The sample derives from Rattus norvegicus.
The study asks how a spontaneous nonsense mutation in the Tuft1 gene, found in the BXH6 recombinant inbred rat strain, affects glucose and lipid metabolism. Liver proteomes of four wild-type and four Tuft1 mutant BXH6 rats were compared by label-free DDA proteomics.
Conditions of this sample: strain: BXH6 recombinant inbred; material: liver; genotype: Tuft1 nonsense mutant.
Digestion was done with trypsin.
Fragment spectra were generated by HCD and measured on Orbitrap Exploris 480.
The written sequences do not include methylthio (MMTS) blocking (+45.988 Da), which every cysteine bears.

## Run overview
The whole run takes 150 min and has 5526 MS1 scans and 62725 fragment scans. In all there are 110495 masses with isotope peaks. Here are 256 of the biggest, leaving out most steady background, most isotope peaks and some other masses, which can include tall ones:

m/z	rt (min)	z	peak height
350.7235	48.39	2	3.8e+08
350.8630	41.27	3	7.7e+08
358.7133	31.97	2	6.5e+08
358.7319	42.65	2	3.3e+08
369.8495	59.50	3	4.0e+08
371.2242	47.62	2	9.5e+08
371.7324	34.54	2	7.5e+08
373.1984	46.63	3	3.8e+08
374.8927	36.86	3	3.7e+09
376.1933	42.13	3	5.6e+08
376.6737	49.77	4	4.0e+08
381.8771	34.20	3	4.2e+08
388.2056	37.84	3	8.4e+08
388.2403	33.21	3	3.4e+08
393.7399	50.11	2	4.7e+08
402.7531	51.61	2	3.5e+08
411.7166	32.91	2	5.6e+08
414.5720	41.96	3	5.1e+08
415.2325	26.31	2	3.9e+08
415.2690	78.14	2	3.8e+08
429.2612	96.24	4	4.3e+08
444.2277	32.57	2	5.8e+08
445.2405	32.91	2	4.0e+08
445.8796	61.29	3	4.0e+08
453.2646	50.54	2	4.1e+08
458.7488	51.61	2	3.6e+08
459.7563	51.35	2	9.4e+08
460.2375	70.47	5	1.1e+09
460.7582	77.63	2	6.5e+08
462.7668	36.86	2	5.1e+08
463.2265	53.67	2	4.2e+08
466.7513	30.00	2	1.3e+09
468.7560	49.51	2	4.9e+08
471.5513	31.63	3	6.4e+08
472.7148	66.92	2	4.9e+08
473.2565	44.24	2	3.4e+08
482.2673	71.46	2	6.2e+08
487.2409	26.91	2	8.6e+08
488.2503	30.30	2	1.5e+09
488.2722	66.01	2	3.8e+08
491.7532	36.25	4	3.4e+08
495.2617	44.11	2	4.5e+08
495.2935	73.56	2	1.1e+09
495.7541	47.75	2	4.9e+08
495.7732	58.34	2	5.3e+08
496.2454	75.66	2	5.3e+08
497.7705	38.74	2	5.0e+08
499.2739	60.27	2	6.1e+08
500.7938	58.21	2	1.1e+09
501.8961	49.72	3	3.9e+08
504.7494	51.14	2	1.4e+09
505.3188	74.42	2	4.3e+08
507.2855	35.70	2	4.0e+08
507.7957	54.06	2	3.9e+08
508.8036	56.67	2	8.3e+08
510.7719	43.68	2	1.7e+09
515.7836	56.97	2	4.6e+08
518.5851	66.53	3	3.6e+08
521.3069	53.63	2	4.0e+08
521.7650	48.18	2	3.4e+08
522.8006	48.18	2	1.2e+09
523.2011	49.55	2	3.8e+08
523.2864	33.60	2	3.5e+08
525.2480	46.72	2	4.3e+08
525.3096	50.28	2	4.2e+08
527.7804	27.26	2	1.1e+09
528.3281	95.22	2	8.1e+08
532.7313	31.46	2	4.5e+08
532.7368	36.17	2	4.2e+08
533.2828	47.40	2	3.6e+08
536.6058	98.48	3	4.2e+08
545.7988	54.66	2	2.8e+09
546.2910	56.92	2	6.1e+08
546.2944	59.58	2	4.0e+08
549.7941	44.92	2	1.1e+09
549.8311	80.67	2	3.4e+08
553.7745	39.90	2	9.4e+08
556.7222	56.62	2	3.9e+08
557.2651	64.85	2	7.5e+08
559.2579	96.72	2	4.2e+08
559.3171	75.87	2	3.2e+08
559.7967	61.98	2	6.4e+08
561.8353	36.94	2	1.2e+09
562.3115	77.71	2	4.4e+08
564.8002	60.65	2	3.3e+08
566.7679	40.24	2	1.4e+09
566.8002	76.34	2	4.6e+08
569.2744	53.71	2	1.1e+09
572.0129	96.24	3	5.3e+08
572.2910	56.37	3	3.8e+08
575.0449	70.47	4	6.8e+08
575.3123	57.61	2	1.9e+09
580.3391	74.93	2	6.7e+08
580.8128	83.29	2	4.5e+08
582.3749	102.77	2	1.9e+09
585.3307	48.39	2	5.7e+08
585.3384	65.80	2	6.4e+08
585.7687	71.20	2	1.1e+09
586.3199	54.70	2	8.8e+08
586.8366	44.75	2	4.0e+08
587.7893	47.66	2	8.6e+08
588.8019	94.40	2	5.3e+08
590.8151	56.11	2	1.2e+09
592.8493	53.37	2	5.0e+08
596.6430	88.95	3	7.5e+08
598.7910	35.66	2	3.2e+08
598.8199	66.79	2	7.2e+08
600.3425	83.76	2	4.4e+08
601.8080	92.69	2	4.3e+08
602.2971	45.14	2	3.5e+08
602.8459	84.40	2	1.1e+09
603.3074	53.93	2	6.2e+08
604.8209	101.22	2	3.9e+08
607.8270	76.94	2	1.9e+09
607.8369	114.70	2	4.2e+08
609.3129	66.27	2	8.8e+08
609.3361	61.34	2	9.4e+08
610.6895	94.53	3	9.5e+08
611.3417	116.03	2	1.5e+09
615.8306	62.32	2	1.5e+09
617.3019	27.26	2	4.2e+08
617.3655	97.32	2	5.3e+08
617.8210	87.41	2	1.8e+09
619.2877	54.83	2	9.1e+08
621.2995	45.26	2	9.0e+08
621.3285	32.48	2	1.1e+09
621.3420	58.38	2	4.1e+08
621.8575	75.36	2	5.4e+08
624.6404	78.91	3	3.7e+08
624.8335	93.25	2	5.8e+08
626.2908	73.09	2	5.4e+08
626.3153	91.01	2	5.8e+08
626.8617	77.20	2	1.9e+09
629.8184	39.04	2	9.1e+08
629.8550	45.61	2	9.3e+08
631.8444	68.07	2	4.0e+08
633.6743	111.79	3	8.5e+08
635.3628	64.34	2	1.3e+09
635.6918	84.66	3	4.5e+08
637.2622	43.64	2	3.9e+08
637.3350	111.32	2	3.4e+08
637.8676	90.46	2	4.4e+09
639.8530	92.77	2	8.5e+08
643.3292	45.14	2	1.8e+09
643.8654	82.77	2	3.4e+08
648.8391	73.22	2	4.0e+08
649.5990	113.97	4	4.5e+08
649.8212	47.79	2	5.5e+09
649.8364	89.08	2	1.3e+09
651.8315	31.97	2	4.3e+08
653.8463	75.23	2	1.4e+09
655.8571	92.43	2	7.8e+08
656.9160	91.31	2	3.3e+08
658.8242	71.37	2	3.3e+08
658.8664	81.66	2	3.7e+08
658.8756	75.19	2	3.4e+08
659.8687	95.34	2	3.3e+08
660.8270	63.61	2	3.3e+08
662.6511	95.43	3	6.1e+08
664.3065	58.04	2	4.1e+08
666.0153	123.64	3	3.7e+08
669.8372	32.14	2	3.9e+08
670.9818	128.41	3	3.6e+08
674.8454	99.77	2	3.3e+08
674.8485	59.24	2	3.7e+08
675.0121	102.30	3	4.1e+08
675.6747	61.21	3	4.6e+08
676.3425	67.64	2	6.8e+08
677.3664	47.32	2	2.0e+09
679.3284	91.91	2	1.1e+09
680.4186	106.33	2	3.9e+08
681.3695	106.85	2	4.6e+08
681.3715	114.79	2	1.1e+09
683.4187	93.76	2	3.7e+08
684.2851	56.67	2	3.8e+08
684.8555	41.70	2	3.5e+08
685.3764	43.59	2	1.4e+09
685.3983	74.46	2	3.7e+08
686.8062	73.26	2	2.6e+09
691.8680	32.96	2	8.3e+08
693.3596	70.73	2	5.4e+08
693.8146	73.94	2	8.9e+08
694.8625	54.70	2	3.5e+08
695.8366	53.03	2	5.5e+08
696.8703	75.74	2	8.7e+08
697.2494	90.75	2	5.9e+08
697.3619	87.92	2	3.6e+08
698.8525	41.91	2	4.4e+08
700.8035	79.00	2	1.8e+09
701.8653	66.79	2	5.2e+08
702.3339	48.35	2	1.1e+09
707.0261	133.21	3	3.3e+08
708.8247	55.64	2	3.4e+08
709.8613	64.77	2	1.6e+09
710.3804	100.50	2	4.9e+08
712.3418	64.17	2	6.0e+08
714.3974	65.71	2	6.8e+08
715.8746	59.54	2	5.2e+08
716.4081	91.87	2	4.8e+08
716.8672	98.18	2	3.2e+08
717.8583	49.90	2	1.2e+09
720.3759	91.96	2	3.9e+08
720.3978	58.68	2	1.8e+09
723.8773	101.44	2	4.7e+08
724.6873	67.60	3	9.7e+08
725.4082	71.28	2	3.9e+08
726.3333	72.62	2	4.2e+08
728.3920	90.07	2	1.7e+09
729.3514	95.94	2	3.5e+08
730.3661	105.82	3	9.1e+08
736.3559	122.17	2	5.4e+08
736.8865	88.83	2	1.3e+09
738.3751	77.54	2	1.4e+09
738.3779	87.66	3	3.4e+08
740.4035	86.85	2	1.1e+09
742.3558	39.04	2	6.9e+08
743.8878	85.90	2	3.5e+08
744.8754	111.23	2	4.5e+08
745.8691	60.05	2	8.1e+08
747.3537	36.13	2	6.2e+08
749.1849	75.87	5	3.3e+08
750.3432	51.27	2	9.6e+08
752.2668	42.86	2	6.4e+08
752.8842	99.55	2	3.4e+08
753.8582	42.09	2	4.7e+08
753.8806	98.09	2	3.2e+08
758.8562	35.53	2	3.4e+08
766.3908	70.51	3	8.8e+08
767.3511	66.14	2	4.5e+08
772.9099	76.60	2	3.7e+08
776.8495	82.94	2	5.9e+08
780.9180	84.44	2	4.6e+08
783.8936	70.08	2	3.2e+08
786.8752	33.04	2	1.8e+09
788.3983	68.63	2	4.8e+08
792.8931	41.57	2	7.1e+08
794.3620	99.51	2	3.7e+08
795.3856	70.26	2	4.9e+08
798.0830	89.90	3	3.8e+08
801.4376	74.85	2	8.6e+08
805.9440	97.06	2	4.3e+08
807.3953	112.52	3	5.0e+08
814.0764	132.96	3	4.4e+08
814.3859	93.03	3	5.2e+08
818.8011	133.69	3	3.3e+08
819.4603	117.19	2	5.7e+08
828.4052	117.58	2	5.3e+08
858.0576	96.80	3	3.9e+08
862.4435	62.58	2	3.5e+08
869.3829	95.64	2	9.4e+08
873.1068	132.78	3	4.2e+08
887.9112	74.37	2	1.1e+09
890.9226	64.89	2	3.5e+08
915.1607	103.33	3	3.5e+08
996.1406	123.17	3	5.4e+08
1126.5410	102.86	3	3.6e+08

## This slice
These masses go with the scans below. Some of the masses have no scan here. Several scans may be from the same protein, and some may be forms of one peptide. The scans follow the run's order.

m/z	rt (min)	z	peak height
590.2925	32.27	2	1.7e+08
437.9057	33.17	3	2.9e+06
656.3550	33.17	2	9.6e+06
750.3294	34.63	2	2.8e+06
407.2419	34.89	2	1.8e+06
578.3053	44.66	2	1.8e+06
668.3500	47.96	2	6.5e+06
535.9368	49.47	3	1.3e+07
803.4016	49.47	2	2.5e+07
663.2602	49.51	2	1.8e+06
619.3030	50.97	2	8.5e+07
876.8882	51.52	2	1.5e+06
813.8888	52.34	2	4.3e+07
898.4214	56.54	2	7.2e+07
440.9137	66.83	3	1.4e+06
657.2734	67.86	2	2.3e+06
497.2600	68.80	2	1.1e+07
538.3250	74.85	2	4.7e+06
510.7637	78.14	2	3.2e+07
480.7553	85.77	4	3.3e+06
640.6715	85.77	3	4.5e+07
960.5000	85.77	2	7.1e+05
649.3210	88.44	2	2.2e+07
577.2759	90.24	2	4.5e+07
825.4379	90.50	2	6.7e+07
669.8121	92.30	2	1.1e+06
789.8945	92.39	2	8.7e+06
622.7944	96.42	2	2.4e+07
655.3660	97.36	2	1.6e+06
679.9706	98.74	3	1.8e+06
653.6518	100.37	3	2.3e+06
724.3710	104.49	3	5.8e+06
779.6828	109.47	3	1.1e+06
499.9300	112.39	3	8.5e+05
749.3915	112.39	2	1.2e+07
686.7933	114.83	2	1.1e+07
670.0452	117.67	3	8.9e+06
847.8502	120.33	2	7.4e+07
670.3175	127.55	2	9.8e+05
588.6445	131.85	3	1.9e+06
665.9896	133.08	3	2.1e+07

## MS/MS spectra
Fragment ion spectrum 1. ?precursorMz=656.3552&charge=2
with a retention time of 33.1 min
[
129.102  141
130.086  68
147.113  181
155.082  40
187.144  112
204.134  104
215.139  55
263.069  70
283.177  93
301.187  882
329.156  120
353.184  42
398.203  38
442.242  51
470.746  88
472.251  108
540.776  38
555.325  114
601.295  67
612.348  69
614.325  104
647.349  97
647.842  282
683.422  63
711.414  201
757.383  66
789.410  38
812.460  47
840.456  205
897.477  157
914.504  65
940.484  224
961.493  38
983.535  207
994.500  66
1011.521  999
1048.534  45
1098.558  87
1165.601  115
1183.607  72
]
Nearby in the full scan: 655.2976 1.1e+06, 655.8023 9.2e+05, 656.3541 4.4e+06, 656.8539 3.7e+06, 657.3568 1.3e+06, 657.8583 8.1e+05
Candidate: RGDIIGVEGNPGK 0.99
Source protein: Lysine--tRNA ligase (Kars1, Q5XIM7)
Marked peaks: y1-H2O (129.102) | y1-NH3 (130.086) | y1 (147.113) | internal PG (155.082) | y2 (204.134) | y3-H2O (283.177) | y3 (301.187) | b3 (329.156) | y4-NH3 (398.203) | b4 (442.242) | y5 (472.251) | b5 (555.325) | y6 (601.295) | b6 (612.348) | p-H2O++ (647.349) | p-NH3++ (647.842) | a7 (683.422) | b7 (711.414) | y8 (757.383) | a8 (812.460) | b8 (840.456) | b9 (897.477) | b10-NH3 (994.500) | b10 (1011.521) | b12 (1165.601)

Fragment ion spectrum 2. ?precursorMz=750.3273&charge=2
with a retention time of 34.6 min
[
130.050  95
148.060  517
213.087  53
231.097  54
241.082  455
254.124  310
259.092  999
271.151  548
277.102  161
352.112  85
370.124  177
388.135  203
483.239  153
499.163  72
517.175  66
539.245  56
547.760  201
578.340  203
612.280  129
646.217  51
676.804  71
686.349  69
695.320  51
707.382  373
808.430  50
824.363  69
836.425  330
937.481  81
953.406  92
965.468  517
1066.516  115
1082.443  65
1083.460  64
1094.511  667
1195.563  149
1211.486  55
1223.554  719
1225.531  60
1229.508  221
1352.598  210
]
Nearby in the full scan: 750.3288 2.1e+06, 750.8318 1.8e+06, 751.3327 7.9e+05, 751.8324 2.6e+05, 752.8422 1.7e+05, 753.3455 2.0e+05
Candidate: NRPPLEEEEEEE 0.99
Source protein: Integrin alpha-IIb (Itga2b, A0A8I6GGN2)
Marked peaks: y1-H2O (130.050) | y1 (148.060) | b2-NH3 (254.124) | y2-H2O (259.092) | b2 (271.151) | y2 (277.102) | y3-H2O (388.135) | b8++ (483.239) | y4-H2O (517.175) | b9-NH3++ (539.245) | b9++ (547.760) | b5 (578.340) | b10++ (612.280) | y5-H2O (646.217) | b11++ (676.804) | internal PPLEEE (695.320) | b6 (707.382) | a7 (808.430) | b7 (836.425) | b8 (965.468) | a9 (1066.516) | b9 (1094.511) | a10 (1195.563) | y10-H2O (1211.486) | b10 (1223.554) | y10 (1229.508) | b11 (1352.598)

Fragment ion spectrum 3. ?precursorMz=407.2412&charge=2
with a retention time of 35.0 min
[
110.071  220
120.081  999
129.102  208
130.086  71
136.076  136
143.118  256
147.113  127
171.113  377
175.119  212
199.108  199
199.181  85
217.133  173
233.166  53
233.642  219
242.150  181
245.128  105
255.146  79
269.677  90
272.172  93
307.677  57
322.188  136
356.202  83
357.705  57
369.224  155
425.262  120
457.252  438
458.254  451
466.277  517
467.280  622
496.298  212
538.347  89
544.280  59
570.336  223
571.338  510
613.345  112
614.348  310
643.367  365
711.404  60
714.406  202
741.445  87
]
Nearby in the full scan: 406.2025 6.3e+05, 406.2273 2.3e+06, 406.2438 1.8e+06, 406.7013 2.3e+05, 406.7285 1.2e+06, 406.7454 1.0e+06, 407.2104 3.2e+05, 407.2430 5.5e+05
Candidate: VAFALHR 0.98
Source protein: WASH complex subunit 5 (Washc5, A0A8I6AFP0)
Marked peaks: Imm-H (110.071) | Imm-F (120.081) | a2 (143.118) | b2 (171.113) | y1 (175.119) | y5++ (322.188) | y6++ (357.705) | y3 (425.262) | y4 (496.298) | y5 (643.367) | y6 (714.406)

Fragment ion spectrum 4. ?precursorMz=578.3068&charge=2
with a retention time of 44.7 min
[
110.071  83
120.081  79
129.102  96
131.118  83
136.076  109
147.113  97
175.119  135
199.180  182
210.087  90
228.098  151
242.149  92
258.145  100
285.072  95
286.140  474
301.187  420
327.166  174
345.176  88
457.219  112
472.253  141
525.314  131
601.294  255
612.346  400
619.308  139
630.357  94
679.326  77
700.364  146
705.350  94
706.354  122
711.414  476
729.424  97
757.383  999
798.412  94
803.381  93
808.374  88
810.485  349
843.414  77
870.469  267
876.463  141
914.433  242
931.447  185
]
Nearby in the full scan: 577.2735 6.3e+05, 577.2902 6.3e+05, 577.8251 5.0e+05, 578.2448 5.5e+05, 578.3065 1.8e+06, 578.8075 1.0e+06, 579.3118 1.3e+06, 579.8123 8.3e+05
Relative to scan 1, this peptide measures about 156.10 Da lighter. Recurring here: that scan's y1, y3, y5, y6 and y8. Shifted by that mass: that scan's b4 to 286.140 (b3 here).
Candidate: GDIIGVEGNPGK 0.99
Source protein: Lysine--tRNA ligase (Kars1, Q5XIM7)
Marked peaks: y1-H2O (129.102) | y1 (147.113) | a3 (258.145) | b3 (286.140) | y3 (301.187) | y5 (472.253) | y6 (601.294) | y7 (700.364) | y8 (757.383) | y9 (870.469)

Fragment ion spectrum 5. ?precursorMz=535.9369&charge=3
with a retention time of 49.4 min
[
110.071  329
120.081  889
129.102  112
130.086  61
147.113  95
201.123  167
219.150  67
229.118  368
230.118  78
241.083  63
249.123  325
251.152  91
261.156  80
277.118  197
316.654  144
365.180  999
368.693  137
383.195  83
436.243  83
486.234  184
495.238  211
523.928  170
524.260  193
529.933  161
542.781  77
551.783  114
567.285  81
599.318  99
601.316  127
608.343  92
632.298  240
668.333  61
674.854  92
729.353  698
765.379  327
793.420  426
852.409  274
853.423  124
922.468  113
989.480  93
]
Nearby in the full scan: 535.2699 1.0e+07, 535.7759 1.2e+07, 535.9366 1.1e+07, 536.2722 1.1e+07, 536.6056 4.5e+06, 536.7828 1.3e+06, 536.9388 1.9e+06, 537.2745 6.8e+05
Candidate: QEFVIHSPTMTSTK 0.99
Source protein: a variant or close relative of Peroxisomal acyl-coenzyme A oxidase 2 (Acox2, P97562)
Marked peaks: Imm-H (110.071) | Imm-F (120.081) | y1-H2O (129.102) | y1-NH3 (130.086) | y1 (147.113) | b2-NH3 (241.083) | internal EF-CO (249.123) | internal IH (251.152) | internal EF (277.118) | b6-H2O++ (368.693) | y7++ (383.195) | y4 (436.243) | b4-H2O (486.234) | y9++ (495.238) | p-H2O+++ (529.933) | y10-H2O++ (542.781) | y10++ (551.783) | y5 (567.285) | b5-H2O (599.318) | y11++ (601.316) | y6 (668.333) | y12++ (674.854) | y7 (765.379) | y8 (852.409) | y9 (989.480)

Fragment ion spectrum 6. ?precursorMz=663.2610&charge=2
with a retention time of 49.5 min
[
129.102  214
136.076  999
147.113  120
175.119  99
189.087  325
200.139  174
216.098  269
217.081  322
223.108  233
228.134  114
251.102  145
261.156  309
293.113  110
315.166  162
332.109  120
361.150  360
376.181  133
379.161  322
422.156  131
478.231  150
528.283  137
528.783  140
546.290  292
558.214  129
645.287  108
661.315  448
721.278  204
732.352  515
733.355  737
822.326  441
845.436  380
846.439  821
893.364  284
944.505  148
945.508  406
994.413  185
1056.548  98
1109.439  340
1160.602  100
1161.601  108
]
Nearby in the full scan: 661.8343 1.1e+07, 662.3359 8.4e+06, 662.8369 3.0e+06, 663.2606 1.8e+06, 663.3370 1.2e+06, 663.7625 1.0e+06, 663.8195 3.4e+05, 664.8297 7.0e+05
Candidate: SEDTATYYCAR 0.99
Source protein: a variant or close relative of LOC367586 protein (LOC367586, Q5M7V3)
Marked peaks: Imm-Y (136.076) | y1 (175.119) | a2 (189.087) | b2 (217.081) | b3 (332.109) | y4 (558.214) | y5 (721.278) | y6 (822.326) | y7 (893.364) | y8 (994.413) | y9 (1109.439)

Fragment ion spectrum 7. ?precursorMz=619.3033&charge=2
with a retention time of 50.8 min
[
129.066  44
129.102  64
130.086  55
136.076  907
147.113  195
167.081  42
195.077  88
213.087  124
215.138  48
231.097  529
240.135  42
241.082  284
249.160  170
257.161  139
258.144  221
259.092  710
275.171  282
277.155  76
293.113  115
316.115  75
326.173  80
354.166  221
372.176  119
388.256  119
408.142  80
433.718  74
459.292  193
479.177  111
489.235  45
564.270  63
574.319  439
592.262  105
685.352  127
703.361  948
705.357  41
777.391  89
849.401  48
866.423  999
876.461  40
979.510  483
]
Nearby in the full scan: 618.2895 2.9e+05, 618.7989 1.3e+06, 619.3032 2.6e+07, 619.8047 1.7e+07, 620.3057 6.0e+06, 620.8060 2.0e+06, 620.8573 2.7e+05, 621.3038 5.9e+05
Candidate: EELYEDAIQK 0.99
Source protein: Peroxisomal acyl-coenzyme A oxidase 2 (Acox2, P97562)
Marked peaks: y1-H2O (129.102) | y1-NH3 (130.086) | Imm-Y (136.076) | y1 (147.113) | a2 (231.097) | b2-H2O (241.082) | internal LY-CO (249.160) | y2-H2O (257.161) | y2-NH3 (258.144) | b2 (259.092) | y2 (275.171) | internal LY (277.155) | internal YE (293.113) | internal EDA (316.115) | b3-H2O (354.166) | b3 (372.176) | y3 (388.256) | internal YED (408.142) | y7++ (433.718) | y4 (459.292) | internal YEDA (479.177) | y5 (574.319) | y6-H2O (685.352) | y6 (703.361) | y7-NH3 (849.401) | y7 (866.423) | y8 (979.510)

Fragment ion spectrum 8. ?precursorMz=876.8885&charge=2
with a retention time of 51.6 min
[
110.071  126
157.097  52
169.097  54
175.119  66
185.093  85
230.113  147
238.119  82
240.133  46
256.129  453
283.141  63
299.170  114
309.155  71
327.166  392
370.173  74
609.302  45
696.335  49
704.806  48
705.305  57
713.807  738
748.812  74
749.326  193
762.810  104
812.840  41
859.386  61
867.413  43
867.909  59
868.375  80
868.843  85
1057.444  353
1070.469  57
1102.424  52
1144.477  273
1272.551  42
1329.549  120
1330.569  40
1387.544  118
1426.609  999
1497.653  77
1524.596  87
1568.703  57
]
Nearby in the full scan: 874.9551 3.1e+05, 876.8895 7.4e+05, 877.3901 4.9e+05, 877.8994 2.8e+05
Candidate: SPAAPGQSPTGSVCYER 0.99
Source protein: Cold shock domain-containing protein E1 (Csde1, P18395)
Marked peaks: a2 (157.097) | internal PA (169.097) | y1 (175.119) | b2 (185.093) | b3-H2O (238.119) | internal PAA (240.133) | b3 (256.129) | internal PGQ (283.141) | a4 (299.170) | b4-H2O (309.155) | b4 (327.166) | internal PGQS (370.173) | b7 (609.302) | b8 (696.335) | y13-H2O++ (704.806) | y13-H2O++ isotope (705.305) | y13++ (713.807) | y14++ (749.326) | p-NH3++ (868.375) | y9 (1057.444) | y10 (1144.477) | y12 (1329.549) | y13 (1426.609) | y14 (1497.653)

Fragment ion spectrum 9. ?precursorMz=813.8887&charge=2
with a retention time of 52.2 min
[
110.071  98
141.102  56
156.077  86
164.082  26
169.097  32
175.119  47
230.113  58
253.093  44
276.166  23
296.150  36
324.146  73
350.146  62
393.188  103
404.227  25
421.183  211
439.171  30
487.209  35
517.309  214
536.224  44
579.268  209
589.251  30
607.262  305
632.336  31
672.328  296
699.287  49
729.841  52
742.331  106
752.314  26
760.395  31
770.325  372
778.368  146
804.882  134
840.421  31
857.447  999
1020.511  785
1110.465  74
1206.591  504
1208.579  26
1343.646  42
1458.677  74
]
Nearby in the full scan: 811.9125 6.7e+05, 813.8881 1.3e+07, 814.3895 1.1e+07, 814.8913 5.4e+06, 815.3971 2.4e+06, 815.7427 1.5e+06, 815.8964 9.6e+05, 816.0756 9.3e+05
Candidate: APDHWYPQDLQTR 0.99
Source protein: glutathione transferase (Gstt3, A0A8I6GKZ0)
Marked peaks: Imm-H (110.071) | a2 (141.102) | b2 (169.097) | y1 (175.119) | internal QT (230.113) | internal DH (253.093) | y2 (276.166) | internal HW-CO (296.150) | internal HW (324.146) | internal PDH (350.146) | a4 (393.188) | y3 (404.227) | b4 (421.183) | internal DHW (439.171) | internal HWY (487.209) | y4 (517.309) | internal PDHW (536.224) | a5 (579.268) | b5-H2O (589.251) | b5 (607.262) | y5 (632.336) | y10++ (672.328) | internal PDHWY (699.287) | y11++ (729.841) | a6 (742.331) | b6-H2O (752.314) | y6 (760.395) | b6 (770.325) | y12++ (778.368) | p-H2O++ (804.882) | y7-NH3 (840.421) | y7 (857.447) | y8 (1020.511) | b9 (1110.465) | y9 (1206.591) | y10 (1343.646) | y11 (1458.677)

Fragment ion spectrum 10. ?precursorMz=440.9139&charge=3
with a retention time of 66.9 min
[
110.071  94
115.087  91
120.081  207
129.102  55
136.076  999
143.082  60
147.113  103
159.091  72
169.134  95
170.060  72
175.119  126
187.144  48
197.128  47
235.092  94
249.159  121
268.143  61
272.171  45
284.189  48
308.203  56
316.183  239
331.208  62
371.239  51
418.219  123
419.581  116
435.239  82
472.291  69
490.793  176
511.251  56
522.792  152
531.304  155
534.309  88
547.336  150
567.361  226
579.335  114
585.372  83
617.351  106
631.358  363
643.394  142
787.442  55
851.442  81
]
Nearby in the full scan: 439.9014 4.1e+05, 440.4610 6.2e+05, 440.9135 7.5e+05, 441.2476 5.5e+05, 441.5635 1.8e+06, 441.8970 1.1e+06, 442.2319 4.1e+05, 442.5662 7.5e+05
Candidate: YIRPLM[Oxidation]LGWR 0.99
Source protein: Peroxisomal acyl-coenzyme A oxidase 2 (Acox2, P97562)
Marked peaks: Imm-Y (136.076) | Imm-W (159.091) | y1 (175.119) | a2 (249.159) | y3 (418.219) | p-CH4SO+++ (419.581) | p-NH3+++ (435.239) | y8-CH4SO++ (490.793) | y8++ (522.792) | y4 (531.304) | y9-CH4SO++ (547.336) | y9++ (579.335) | b5 (643.394)

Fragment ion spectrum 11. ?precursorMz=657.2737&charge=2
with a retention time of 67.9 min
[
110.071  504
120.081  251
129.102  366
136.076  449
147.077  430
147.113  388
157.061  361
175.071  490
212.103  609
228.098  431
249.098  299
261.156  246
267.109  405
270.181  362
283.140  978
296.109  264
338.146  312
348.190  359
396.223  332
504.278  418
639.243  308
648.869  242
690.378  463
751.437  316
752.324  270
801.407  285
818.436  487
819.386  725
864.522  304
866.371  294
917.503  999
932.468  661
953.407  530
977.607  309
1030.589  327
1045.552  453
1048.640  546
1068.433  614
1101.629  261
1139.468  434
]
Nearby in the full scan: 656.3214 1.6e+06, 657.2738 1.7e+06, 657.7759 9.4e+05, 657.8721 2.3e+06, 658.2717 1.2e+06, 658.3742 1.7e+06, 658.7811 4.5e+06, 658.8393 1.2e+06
Candidate: SSADSNLDDICK 0.99
Source protein: WASH complex subunit 5 (Washc5, A0A8I6AFP0)
Marked peaks: y1-H2O (129.102) | a2 (147.077) | y1 (147.113) | b2-H2O (157.061) | b2 (175.071) | b3-H2O (228.098) | y2 (296.109) | y5 (639.243) | y6 (752.324) | y7 (866.371) | y8 (953.407) | y9 (1068.433) | y10 (1139.468)
Probable co-eluting peptide: EHALLAYTLGVK (2+, m/z 657.87): b2 (267.109) | b3 (338.146) | y7 (751.437) | y8 (864.522) | y9 (977.607) | y10 (1048.640)

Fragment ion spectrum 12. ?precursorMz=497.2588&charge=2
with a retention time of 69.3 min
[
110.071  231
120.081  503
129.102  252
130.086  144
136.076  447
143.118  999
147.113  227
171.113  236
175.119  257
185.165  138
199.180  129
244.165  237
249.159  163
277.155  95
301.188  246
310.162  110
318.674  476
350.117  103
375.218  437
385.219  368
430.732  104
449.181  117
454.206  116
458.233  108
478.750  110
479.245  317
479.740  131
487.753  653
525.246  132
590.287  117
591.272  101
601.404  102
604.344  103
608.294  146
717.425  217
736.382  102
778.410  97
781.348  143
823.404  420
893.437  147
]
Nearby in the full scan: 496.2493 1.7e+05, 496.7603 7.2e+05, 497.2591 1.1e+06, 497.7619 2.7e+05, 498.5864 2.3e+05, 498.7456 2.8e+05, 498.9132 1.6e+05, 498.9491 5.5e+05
Candidate: GISCIVVEK 0.99
Source protein: Isobutyryl-CoA dehydrogenase, mitochondrial (Acad8, A0A8I5ZQL5)
Marked peaks: y1-H2O (129.102) | y1-NH3 (130.086) | a2 (143.118) | y1 (147.113) | b2 (171.113) | internal ISC (350.117) | y7 (823.404)

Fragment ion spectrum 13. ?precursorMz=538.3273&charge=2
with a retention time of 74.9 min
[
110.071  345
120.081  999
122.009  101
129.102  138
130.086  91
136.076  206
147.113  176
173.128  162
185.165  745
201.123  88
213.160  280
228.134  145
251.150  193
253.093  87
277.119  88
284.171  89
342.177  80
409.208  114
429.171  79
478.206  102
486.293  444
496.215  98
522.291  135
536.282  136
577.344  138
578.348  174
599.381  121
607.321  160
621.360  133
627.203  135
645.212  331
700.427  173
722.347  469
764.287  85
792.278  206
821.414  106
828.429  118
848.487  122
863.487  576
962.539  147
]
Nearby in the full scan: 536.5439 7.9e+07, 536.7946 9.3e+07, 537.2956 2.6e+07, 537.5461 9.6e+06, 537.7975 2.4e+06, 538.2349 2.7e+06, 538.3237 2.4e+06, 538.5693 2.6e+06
Candidate: LVYTLPLEK 0.99
Source protein: ATP binding cassette subfamily A member 6 (Abca6, M0R890)
Marked peaks: y1-H2O (129.102) | y1-NH3 (130.086) | Imm-Y (136.076) | y1 (147.113) | a2 (185.165) | b2 (213.160) | y4 (486.293) | y5 (599.381) | y6 (700.427) | y7 (863.487)
Probable co-eluting peptide: HDAATCFVDAGNAFK (3+, m/z 538.23): b2 (253.093) | b5 (496.215) | y5 (536.282) | y6 (607.321) | b6 (645.212) | y7 (722.347) | b7 (792.278) | y8 (821.414)

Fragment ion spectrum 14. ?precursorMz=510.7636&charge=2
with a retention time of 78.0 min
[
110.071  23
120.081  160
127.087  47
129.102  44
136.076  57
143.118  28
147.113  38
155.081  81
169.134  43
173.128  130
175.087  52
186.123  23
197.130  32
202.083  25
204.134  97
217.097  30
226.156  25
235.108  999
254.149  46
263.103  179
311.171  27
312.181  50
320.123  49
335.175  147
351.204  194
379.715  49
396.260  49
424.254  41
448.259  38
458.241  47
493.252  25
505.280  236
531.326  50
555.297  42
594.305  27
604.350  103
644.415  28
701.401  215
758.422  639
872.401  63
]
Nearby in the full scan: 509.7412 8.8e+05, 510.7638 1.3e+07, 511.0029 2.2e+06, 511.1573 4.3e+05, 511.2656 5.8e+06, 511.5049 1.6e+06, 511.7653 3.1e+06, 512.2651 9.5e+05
Candidate: DFGPVGIMGK 0.99
Source protein: Cytochrome P450 3A2 (Cyp3a2, P05183) (or a close relative)
Marked peaks: Imm-F (120.081) | internal GP-CO (127.087) | y1-H2O (129.102) | y1 (147.113) | internal GP (155.081) | internal PV-CO (169.134) | y2-H2O (186.123) | internal PV (197.130) | y2 (204.134) | a2 (235.108) | internal GPV (254.149) | b2 (263.103) | internal GPVG (311.171) | b3 (320.123) | y3 (335.175) | y7++ (351.204) | y8++ (379.715) | y4 (448.259) | y5 (505.280) | internal PVGIMG (555.297) | y6 (604.350) | y7 (701.401) | y8 (758.422)

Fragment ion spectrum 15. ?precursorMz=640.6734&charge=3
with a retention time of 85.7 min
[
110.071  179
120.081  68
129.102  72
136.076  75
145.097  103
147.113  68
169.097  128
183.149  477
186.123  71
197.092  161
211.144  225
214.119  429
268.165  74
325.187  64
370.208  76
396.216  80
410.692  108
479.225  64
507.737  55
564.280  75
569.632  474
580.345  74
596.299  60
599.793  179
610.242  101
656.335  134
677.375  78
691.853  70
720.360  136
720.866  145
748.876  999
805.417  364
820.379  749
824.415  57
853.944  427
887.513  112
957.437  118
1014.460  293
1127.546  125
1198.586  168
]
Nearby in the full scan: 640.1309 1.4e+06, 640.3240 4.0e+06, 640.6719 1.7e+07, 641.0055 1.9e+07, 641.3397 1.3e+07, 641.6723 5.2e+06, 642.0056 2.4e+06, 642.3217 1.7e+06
Candidate: VNPLGGAIALGHPLGCTGAR 0.99
Source protein: 3-ketoacyl-CoA thiolase A, peroxisomal (Acaa1a, P21775) (or a close relative)
Marked peaks: Imm-H (110.071) | internal PL-CO (183.149) | a2 (186.123) | b2-NH3 (197.092) | internal PL (211.144) | b2 (214.119) | internal PLG (268.165) | internal NPL (325.187) | y8++ (410.692) | y9++ (479.225) | y10++ (507.737) | y11++ (564.280) | y18+++ (569.632) | y12++ (599.793) | y6 (610.242) | y13++ (656.335) | y14++ (691.853) | y15++ (720.360) | y15++ isotope (720.866) | y16++ (748.876) | y17++ (805.417) | y8 (820.379) | y18++ (853.944) | y9 (957.437) | y10 (1014.460) | y11 (1127.546) | y12 (1198.586)

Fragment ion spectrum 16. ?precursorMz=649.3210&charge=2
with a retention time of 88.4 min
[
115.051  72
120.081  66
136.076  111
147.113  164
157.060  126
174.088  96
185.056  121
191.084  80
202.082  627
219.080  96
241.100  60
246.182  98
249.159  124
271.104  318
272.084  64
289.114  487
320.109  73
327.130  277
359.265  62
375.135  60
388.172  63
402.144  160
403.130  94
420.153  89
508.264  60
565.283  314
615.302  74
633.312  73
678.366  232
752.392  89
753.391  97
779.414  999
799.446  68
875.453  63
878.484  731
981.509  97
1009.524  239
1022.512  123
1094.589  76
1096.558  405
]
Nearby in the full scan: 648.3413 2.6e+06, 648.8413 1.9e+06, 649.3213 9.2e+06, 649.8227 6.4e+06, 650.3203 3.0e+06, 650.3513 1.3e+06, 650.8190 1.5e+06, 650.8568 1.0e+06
Candidate: SNSMVTLGCLVK 0.99
Source protein: LOC367586 protein (LOC367586, Q5M7V3) (or a close relative)
Marked peaks: y1 (147.113) | a2 (174.088) | b2-NH3 (185.056) | internal SM-CO (191.084) | b2 (202.082) | internal SM (219.080) | y2 (246.182) | b3-H2O (271.104) | b3-NH3 (272.084) | b3 (289.114) | internal LGC (320.109) | y3 (359.265) | b4-H2O (402.144) | b4-NH3 (403.130) | b4 (420.153) | y4 (508.264) | y5 (565.283) | y6 (678.366) | y7 (779.414) | y8 (878.484) | y9 (1009.524) | y10 (1096.558)

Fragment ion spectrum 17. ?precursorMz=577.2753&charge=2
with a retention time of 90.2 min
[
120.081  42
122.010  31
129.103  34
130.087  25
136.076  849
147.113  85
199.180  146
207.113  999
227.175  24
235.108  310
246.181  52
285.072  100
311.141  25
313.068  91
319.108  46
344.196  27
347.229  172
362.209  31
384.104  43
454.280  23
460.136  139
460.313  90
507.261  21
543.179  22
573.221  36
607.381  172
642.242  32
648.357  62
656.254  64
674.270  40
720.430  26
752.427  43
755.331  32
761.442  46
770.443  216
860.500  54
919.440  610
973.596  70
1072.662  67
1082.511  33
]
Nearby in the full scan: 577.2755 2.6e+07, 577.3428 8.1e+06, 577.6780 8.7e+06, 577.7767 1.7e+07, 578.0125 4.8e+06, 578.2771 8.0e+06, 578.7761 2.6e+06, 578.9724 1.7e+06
Candidate: AYCYFITVK 0.99
Source protein: a variant or close relative of Peroxisomal acyl-coenzyme A oxidase 2 (Acox2, P97562)
Marked peaks: Imm-F (120.081) | y1-H2O (129.103) | y1-NH3 (130.087) | Imm-Y (136.076) | y1 (147.113) | a2 (207.113) | b2 (235.108) | y2 (246.181) | internal YC-CO (285.072) | internal YF (311.141) | internal YC (313.068) | internal FIT-H2O (344.196) | y3 (347.229) | internal FIT (362.209) | b3 (384.104) | internal CYF (460.136) | y4 (460.313) | internal CYFI (573.221) | y5 (607.381) | y6-H2O (752.427) | y6 (770.443) | y7 (919.440) | y8 (1082.511)

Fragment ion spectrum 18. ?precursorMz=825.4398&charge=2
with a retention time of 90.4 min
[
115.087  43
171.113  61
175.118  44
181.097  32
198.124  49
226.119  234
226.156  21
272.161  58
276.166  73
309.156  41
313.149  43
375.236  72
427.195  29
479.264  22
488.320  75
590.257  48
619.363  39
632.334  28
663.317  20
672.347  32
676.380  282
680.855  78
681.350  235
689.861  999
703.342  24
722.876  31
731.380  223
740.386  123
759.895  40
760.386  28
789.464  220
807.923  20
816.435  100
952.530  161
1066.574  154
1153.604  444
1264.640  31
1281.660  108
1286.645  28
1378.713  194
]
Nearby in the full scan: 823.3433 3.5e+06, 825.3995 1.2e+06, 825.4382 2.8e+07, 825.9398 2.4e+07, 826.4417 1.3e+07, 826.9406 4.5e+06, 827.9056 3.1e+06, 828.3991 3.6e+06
Candidate: LGTPQSNYLGMLVTR 0.99
Source protein: Peroxisomal acyl-coenzyme A oxidase 2 (Acox2, P97562)
Marked peaks: b2 (171.113) | y1 (175.118) | internal PQ-CO (198.124) | internal PQ (226.119) | b3 (272.161) | y2 (276.166) | internal PQS (313.149) | y3 (375.236) | internal PQSN (427.195) | b5-H2O (479.264) | y4 (488.320) | internal PQSNY (590.257) | y5 (619.363) | y11-H2O++ (632.334) | y6 (676.380) | y12-H2O++ (680.855) | y12-NH3++ (681.350) | y12++ (689.861) | internal PQSNYL (703.342) | y13-H2O++ (731.380) | y13++ (740.386) | y14-H2O++ (759.895) | y14-NH3++ (760.386) | y7 (789.464) | p-H2O++ (816.435) | y8 (952.530) | y9 (1066.574) | y10 (1153.604) | y11-NH3 (1264.640) | y11 (1281.660) | y12 (1378.713)

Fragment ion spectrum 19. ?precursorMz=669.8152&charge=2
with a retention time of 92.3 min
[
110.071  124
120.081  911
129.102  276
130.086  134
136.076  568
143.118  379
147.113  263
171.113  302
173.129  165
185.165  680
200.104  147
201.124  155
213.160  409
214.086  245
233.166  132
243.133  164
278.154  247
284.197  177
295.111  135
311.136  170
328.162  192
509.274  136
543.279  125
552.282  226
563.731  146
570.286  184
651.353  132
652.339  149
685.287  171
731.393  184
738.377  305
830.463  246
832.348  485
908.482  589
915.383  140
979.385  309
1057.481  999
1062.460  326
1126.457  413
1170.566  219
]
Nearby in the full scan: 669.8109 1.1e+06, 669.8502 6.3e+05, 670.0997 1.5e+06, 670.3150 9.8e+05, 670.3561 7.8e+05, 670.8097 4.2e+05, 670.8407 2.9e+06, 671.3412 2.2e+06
Candidate: VLFM[Oxidation]FYEDMK 0.90
Source protein: Sulfotransferase 1E1 (Sult1e1, P52844)
Marked peaks: Imm-F (120.081) | y1-H2O (129.102) | y1-NH3 (130.086) | Imm-Y (136.076) | y1 (147.113) | a2 (185.165) | b2 (213.160) | y2 (278.154) | internal FM[Oxidation] (295.111) | internal FY (311.136) | y8++ (563.731) | y5 (685.287) | y6 (832.348) | y7 (979.385) | y8-CH4SO (1062.460) | y8 (1126.457)

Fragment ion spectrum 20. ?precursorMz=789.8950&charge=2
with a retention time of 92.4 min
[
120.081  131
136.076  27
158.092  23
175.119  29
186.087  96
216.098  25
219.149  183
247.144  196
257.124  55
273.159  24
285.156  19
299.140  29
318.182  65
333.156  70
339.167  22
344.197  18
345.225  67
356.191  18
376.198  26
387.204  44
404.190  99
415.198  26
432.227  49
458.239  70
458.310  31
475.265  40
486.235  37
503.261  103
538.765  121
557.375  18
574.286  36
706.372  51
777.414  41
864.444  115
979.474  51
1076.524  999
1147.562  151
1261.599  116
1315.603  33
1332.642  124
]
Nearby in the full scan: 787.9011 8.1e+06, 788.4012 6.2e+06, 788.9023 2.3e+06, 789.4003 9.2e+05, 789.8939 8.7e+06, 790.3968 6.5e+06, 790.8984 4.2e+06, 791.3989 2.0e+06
Candidate: VFANAPDSACVIGLR 0.99
Source protein: ATP-dependent 6-phosphofructokinase, liver type (Pfkl, P30835)
Marked peaks: Imm-F (120.081) | y1-NH3 (158.092) | y1 (175.119) | internal AN (186.087) | a2 (219.149) | b2 (247.144) | internal ANA (257.124) | b3 (318.182) | internal FAN (333.156) | y3 (345.225) | internal FANA (404.190) | b4-NH3 (415.198) | b4 (432.227) | y4 (458.310) | a5 (475.265) | b5-NH3 (486.235) | b5 (503.261) | y10++ (538.765) | y5 (557.375) | y11++ (574.286) | y6 (706.372) | y7 (777.414) | y8 (864.444) | y9 (979.474) | y10 (1076.524) | y11 (1147.562) | y12 (1261.599) | y13-NH3 (1315.603) | y13 (1332.642)

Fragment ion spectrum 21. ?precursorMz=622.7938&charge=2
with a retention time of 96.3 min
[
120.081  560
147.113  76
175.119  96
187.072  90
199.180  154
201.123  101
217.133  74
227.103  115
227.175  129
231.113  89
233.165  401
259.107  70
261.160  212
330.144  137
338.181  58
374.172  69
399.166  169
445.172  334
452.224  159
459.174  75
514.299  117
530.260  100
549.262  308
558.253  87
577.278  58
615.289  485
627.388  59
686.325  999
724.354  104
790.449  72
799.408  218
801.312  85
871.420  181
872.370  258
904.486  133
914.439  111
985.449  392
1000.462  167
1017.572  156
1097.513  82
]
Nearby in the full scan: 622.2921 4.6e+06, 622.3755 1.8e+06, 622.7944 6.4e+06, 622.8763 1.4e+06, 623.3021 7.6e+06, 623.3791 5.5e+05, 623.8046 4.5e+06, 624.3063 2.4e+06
Candidate: FPEFFSDLDK 0.99
Source protein: ATP binding cassette subfamily A member 6 (Abca6, M0R890)
Marked peaks: Imm-F (120.081) | y1 (147.113) | a2 (217.133) | b3 (374.172) | y9++ (549.262) | y5 (577.278) | y6 (724.354) | y7 (871.420) | y8 (1000.462) | y9 (1097.513)
Probable co-eluting peptide: ILLNYLPLER (2+, m/z 622.37): y1 (175.119) | b2 (227.175) | y4 (514.299) | y6 (790.449) | y7 (904.486) | y8 (1017.572)

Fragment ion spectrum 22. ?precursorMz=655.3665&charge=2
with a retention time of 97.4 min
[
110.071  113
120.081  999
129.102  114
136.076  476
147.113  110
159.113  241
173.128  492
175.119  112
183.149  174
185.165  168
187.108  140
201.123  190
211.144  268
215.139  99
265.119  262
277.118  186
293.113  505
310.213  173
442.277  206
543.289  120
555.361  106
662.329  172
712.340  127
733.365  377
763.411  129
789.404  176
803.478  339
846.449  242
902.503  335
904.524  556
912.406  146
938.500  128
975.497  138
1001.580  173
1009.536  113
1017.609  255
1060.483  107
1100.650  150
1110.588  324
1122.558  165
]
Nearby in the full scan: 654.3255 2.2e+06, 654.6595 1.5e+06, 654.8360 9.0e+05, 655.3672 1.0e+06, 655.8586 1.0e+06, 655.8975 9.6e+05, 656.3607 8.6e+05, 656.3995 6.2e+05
Candidate: YEITFTLPAVR 0.99
Source protein: Adipose-secreted signaling protein (Adissp, Q4KM45)
Marked peaks: Imm-F (120.081) | Imm-Y (136.076) | y1 (175.119) | internal LP-CO (183.149) | internal LP (211.144) | internal IT (215.139) | a2 (265.119) | b2 (293.113) | y4 (442.277) | y5 (555.361) | y7 (803.478) | y8 (904.524) | y9 (1017.609)
Probable co-eluting peptide: SVFEIAMELNR (2+, m/z 654.84): b2 (187.108) | y5 (662.329) | y6 (733.365) | y7 (846.449) | y8 (975.497) | y9 (1122.558)

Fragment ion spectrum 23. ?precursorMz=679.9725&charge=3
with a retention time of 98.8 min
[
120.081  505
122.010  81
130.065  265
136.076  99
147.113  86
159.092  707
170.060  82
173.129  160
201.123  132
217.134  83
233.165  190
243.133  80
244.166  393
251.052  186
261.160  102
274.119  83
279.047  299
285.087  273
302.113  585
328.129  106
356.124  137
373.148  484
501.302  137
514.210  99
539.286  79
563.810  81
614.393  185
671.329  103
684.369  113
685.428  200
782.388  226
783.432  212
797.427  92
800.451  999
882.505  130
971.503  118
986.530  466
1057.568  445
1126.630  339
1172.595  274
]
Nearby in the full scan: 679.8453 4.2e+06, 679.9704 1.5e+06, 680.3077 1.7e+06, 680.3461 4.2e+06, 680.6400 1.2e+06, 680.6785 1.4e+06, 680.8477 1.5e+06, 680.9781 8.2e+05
Candidate: CELENCQPFVVETLHGK 0.90
Source protein: Amidophosphoribosyltransferase (Ppat, P35433)
Marked peaks: Imm-F (120.081) | a1 (122.010) | y1 (147.113) | a2 (251.052) | b2 (279.047) | y6 (684.369) | y7 (783.432) | y8 (882.505) | y10 (1126.630)

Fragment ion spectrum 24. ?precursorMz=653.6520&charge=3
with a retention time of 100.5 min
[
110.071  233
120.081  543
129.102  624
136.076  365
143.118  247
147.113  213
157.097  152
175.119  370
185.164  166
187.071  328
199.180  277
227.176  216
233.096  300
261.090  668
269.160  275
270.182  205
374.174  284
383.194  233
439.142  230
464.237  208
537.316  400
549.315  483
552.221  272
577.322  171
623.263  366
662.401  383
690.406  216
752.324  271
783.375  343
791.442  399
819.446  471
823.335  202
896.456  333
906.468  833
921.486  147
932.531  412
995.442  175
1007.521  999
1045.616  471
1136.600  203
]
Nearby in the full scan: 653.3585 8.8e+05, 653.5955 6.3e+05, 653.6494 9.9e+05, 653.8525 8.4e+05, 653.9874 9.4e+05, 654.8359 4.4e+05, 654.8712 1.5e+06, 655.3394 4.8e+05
Candidate: GVLLSTHDLAEAEALCDR 0.90
Source protein: ATP binding cassette subfamily A member 6 (Abca6, M0R890)
Marked peaks: Imm-H (110.071) | a2 (129.102) | b2 (157.097) | y1 (175.119) | b3 (270.182) | y3 (439.142) | y4 (552.221) | y5 (623.263) | y7 (823.335) | b11 (1136.600)

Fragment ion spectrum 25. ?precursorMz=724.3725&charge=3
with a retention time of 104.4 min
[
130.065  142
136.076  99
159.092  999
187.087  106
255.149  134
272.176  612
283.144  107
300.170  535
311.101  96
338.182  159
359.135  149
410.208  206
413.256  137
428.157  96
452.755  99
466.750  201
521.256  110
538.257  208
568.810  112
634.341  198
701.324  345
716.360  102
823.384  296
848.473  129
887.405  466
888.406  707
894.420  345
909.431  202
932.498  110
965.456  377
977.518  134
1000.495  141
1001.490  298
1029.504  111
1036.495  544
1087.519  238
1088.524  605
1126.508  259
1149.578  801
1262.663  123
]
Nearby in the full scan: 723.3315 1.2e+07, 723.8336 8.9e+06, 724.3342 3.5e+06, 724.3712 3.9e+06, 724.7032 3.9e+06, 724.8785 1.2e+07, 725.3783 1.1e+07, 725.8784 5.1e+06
Candidate: IPQSHIQQICETILTSGEK 0.90
Source protein: Glutathione S-transferase LANCL1 (Lancl1, Q9QX69)
Marked peaks: b8++ (466.750) | y5 (521.256) | y6 (634.341) | y8 (848.473) | b8 (932.498) | y9 (977.518) | y18++ (1029.504) | y10 (1126.508)
Probable co-eluting peptide: WLLAAAGVEFDEK (2+, m/z 724.88): b2 (300.170) | b3 (413.256) | y7 (823.384) | y8 (894.420) | y9 (965.456) | y10 (1036.495) | y11 (1149.578) | y12 (1262.663)

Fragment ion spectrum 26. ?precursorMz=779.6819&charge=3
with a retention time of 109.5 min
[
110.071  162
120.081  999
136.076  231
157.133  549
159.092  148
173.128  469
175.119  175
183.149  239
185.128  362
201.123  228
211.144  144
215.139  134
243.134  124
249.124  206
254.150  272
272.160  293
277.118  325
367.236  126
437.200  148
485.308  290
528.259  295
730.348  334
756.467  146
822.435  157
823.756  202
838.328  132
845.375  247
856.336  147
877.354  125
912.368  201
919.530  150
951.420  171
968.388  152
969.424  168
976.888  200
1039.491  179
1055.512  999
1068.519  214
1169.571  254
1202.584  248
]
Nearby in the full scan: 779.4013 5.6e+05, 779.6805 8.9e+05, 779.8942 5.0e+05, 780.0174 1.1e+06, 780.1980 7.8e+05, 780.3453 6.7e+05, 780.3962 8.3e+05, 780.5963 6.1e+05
Candidate: ALSIEADDNGCFPLDGHVLCR 0.99
Source protein: Zyxin (Zyx, D4A7U1)
Marked peaks: Imm-H (110.071) | Imm-F (120.081) | a2 (157.133) | internal LS-CO (173.128) | y1 (175.119) | internal PL-CO (183.149) | b2 (185.128) | internal LS (201.123) | internal PL (211.144) | internal IE-CO (215.139) | internal IE (243.134) | b3-H2O (254.150) | b3 (272.160) | b4-H2O (367.236) | y3 (437.200) | y9++ (528.259) | y6 (730.348) | y7 (845.375) | y16++ (912.368) | b10-NH3 (969.424) | y17++ (976.888) | y9 (1055.512) | y10 (1202.584)

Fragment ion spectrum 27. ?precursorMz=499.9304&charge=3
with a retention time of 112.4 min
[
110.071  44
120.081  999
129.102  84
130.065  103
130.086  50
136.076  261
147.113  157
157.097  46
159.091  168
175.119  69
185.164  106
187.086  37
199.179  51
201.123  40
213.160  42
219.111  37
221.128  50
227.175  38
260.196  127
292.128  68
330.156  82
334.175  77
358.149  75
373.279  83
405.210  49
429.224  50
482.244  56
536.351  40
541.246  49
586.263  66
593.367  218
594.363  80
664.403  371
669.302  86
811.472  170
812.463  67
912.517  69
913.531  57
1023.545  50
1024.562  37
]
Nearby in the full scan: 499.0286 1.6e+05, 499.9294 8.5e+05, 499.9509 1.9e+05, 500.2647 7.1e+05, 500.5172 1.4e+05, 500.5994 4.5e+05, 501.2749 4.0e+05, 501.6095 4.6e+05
Candidate: VGGGWETFAGYLLK 0.99
Source protein: Similar to growth arrest-specific protein 2-mouse (Predicted), isoform CRA_b (Gas2, A6JBH5)
Marked peaks: Imm-F (120.081) | a2 (129.102) | y1-NH3 (130.086) | Imm-Y (136.076) | y1 (147.113) | b2 (157.097) | Imm-W (159.091) | internal LL-CO (199.179) | internal FA (219.111) | internal LL (227.175) | y2 (260.196) | internal AGY (292.128) | internal GYL (334.175) | internal GGGW (358.149) | y3 (373.279) | y4 (536.351) | b6 (586.263) | y5 (593.367) | y6 (664.403) | b7-H2O (669.302) | y7 (811.472) | y8 (912.517) | y9-H2O (1023.545)

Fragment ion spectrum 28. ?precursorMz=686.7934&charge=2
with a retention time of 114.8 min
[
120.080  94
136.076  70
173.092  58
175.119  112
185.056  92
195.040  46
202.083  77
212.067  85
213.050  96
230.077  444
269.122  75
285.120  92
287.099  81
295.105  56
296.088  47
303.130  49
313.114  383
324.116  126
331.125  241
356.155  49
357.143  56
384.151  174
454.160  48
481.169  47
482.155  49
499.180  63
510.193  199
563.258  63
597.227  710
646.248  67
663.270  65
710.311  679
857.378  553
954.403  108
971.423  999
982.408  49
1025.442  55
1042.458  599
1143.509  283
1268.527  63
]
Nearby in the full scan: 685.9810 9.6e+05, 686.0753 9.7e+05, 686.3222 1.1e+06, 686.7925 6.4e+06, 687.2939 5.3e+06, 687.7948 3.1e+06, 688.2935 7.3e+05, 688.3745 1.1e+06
Candidate: DNTANFLSWCR 0.99
Source protein: Similar to growth arrest-specific protein 2-mouse (Predicted), isoform CRA_b (Gas2, A6JBH5)
Marked peaks: Imm-F (120.080) | internal TA (173.092) | y1 (175.119) | a2 (202.083) | b2-H2O (212.067) | b2-NH3 (213.050) | b2 (230.077) | a3 (303.130) | b3-H2O (313.114) | y2 (324.116) | b3 (331.125) | b4-H2O (384.151) | b5-NH3 (499.180) | y3 (510.193) | y4 (597.227) | b6-NH3 (646.248) | b6 (663.270) | y5 (710.311) | y6 (857.378) | y7-NH3 (954.403) | y7 (971.423) | y8 (1042.458) | y9 (1143.509)

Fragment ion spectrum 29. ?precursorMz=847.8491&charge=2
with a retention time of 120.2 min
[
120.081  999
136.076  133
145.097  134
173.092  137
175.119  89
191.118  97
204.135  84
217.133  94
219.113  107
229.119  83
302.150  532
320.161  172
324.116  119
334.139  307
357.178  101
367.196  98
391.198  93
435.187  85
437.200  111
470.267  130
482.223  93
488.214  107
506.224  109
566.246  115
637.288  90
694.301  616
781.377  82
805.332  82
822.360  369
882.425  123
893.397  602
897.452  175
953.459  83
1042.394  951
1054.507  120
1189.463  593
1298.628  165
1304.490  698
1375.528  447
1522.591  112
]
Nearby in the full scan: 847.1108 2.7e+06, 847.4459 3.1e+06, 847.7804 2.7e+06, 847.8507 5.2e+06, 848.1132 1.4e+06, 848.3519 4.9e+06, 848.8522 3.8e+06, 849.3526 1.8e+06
Candidate: ATFADFCAQGAEICR 0.99
Source protein: Peroxisomal acyl-coenzyme A oxidase 2 (Acox2, P97562)
Marked peaks: Imm-F (120.081) | a2 (145.097) | b2 (173.092) | y1 (175.119) | internal FA-CO (191.118) | internal FA (219.113) | b3-H2O (302.150) | b3 (320.161) | y2 (324.116) | internal FAD (334.139) | b4 (391.198) | internal TFAD (435.187) | y3 (437.200) | b5-H2O (488.214) | b5 (506.224) | y4 (566.246) | y6 (694.301) | y7-NH3 (805.332) | y7 (822.360) | y8 (893.397) | y9 (1042.394) | y10 (1189.463) | y11 (1304.490) | y12 (1375.528) | y13 (1522.591)

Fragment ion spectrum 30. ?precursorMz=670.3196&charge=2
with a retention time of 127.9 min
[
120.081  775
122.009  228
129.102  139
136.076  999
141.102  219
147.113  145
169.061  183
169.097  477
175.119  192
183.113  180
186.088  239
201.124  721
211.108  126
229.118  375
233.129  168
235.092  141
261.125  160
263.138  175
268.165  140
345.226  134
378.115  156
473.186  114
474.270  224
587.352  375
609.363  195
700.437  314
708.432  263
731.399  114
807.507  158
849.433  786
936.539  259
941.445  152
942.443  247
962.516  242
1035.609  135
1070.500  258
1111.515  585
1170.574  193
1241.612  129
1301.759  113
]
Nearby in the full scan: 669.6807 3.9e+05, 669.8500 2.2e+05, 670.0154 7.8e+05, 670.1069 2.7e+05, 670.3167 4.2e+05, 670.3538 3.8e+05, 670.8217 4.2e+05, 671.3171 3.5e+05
Candidate: EVCLCLLELGR 0.99
Source protein: Similar to growth arrest-specific protein 2-mouse (Predicted), isoform CRA_b (Gas2, A6JBH5)
Marked peaks: y1 (175.119) | a2 (201.124) | b2-H2O (211.108) | b2 (229.118) | y3 (345.226) | b3 (378.115) | b4-H2O (473.186) | y4 (474.270) | y5 (587.352) | y6 (700.437) | y7 (849.433) | y8 (962.516) | y9 (1111.515)

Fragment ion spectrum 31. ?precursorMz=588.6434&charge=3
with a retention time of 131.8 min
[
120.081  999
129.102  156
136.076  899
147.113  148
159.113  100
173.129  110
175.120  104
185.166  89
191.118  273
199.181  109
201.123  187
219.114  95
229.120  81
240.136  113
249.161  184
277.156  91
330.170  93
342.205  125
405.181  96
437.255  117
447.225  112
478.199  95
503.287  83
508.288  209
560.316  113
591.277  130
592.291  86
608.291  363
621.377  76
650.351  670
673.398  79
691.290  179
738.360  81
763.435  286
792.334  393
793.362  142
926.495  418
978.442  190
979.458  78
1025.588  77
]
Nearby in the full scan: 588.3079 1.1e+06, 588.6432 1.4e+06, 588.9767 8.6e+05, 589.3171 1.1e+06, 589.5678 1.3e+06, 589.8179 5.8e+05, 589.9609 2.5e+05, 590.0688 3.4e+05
Candidate: AFLDLLLSVTDEEGNK 0.98
Source protein: Cytochrome P450 4V2 (Cyp4v2, A2RRT9)
Marked peaks: Imm-F (120.081) | y1-H2O (129.102) | y1 (147.113) | internal LS-CO (173.129) | a2 (191.118) | internal LS (201.123) | b2 (219.114) | internal LD (229.120) | internal LDL (342.205) | b4 (447.225) | b5 (560.316) | y12-H2O++ (650.351) | b6 (673.398) | y6 (691.290) | y7 (792.334) | y9 (978.442)

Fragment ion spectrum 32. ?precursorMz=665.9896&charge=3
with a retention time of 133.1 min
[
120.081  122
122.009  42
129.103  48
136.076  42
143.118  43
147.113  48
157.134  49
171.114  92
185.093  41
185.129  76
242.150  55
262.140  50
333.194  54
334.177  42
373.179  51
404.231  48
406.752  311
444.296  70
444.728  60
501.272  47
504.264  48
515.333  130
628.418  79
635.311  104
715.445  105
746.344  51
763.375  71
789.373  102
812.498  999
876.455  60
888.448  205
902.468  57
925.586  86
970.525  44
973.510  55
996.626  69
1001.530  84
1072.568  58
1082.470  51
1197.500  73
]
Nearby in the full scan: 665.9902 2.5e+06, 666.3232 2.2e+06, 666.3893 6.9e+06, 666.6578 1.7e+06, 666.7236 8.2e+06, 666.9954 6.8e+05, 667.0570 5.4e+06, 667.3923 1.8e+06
Candidate: LASTLAELDGCLQMLEDK 0.99
Source protein: glutathione transferase (Gstt3, A0A8I6GKZ0)
Marked peaks: y1-H2O (129.103) | y1 (147.113) | a2 (157.134) | b2 (185.129) | y2 (262.140) | y6-H2O++ (373.179) | y4 (504.264) | y5 (635.311) | y6-NH3 (746.344) | y6 (763.375) | y7 (876.455) | y9 (1082.470) | y10 (1197.500)

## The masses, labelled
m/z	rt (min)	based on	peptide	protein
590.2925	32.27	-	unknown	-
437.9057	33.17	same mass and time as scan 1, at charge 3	RGDIIGVEGNPGK	Kars1
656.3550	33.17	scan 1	RGDIIGVEGNPGK	Kars1
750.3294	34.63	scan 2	NRPPLEEEEEEE	Itga2b
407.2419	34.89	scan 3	VAFALHR	Washc5
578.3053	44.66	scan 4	GDIIGVEGNPGK	Kars1
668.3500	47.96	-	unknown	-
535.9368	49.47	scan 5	QEFVIHSPTMTSTK	a variant or close relative of Acox2
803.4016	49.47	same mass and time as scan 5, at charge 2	QEFVIHSPTMTSTK	a variant or close relative of Acox2
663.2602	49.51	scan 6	SEDTATYYCAR	a variant or close relative of LOC367586 protein (Q5M7V3)
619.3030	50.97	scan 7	EELYEDAIQK	Acox2
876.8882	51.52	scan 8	SPAAPGQSPTGSVCYER	Csde1
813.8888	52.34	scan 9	APDHWYPQDLQTR	Gstt3
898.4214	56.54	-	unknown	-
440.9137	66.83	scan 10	YIRPLM[Oxidation]LGWR	Acox2
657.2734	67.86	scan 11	SSADSNLDDICK	Washc5
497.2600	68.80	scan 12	GISCIVVEK	Acad8
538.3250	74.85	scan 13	LVYTLPLEK	Abca6
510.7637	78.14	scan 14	DFGPVGIMGK	Cyp3a2 (or a close relative)
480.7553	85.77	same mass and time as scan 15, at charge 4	VNPLGGAIALGHPLGCTGAR	Acaa1a (or a close relative)
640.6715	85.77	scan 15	VNPLGGAIALGHPLGCTGAR	Acaa1a (or a close relative)
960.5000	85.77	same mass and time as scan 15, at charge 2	VNPLGGAIALGHPLGCTGAR	Acaa1a (or a close relative)
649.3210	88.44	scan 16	SNSMVTLGCLVK	LOC367586 protein (Q5M7V3) (or a close relative)
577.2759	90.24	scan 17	AYCYFITVK	a variant or close relative of Acox2
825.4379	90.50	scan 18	LGTPQSNYLGMLVTR	Acox2
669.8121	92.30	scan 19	VLFM[Oxidation]FYEDMK	Sult1e1
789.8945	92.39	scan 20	VFANAPDSACVIGLR	Pfkl
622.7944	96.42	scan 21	FPEFFSDLDK	Abca6
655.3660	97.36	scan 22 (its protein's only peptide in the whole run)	YEITFTLPAVR	Adissp (rests on one peptide)
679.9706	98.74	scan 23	CELENCQPFVVETLHGK	Ppat
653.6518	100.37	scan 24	GVLLSTHDLAEAEALCDR	Abca6
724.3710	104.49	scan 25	IPQSHIQQICETILTSGEK	Lancl1
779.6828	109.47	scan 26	ALSIEADDNGCFPLDGHVLCR	Zyx
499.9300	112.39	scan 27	VGGGWETFAGYLLK	Gas2
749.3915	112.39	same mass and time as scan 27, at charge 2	VGGGWETFAGYLLK	Gas2
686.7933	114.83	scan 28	DNTANFLSWCR	Gas2
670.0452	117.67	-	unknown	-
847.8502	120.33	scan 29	ATFADFCAQGAEICR	Acox2
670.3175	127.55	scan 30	EVCLCLLELGR	Gas2
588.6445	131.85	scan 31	AFLDLLLSVTDEEGNK	Cyp4v2
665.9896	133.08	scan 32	LASTLAELDGCLQMLEDK	Gstt3

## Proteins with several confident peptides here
- Scans 1 and 4: 2 peptides of Lysine--tRNA ligase (Kars1, Q5XIM7). These scans cover residues 207-219 of its 626 residues.
- Scans 3 and 11: 2 peptides of WASH complex subunit 5 (Washc5, A0A8I6AFP0). These scans cover residues 177-188 and 718-724 of its 1161 residues.
- Scans 5, 7, 10, 17, 18 and 29: 6 peptides of Peroxisomal acyl-coenzyme A oxidase 2 (Acox2, P97562) or of its close relatives.
- Scans 6 and 16: 2 peptides of LOC367586 protein (LOC367586, Q5M7V3) or of its close relatives.
- Scans 9 and 32: 2 peptides of glutathione transferase (Gstt3, A0A8I6GKZ0). These scans cover residues 137-149 and 190-207 of its 298 residues.
- Scans 13, 21 and 24: 3 peptides of ATP binding cassette subfamily A member 6 (Abca6, M0R890). These scans cover residues 745-753, 757-766 and 1475-1492 of its 1627 residues.
- Scans 27, 28 and 30: 3 peptides of Similar to growth arrest-specific protein 2-mouse (Predicted), isoform CRA_b (Gas2, A6JBH5). These scans cover residues 112-122, 145-155 and 253-266 of its 314 residues.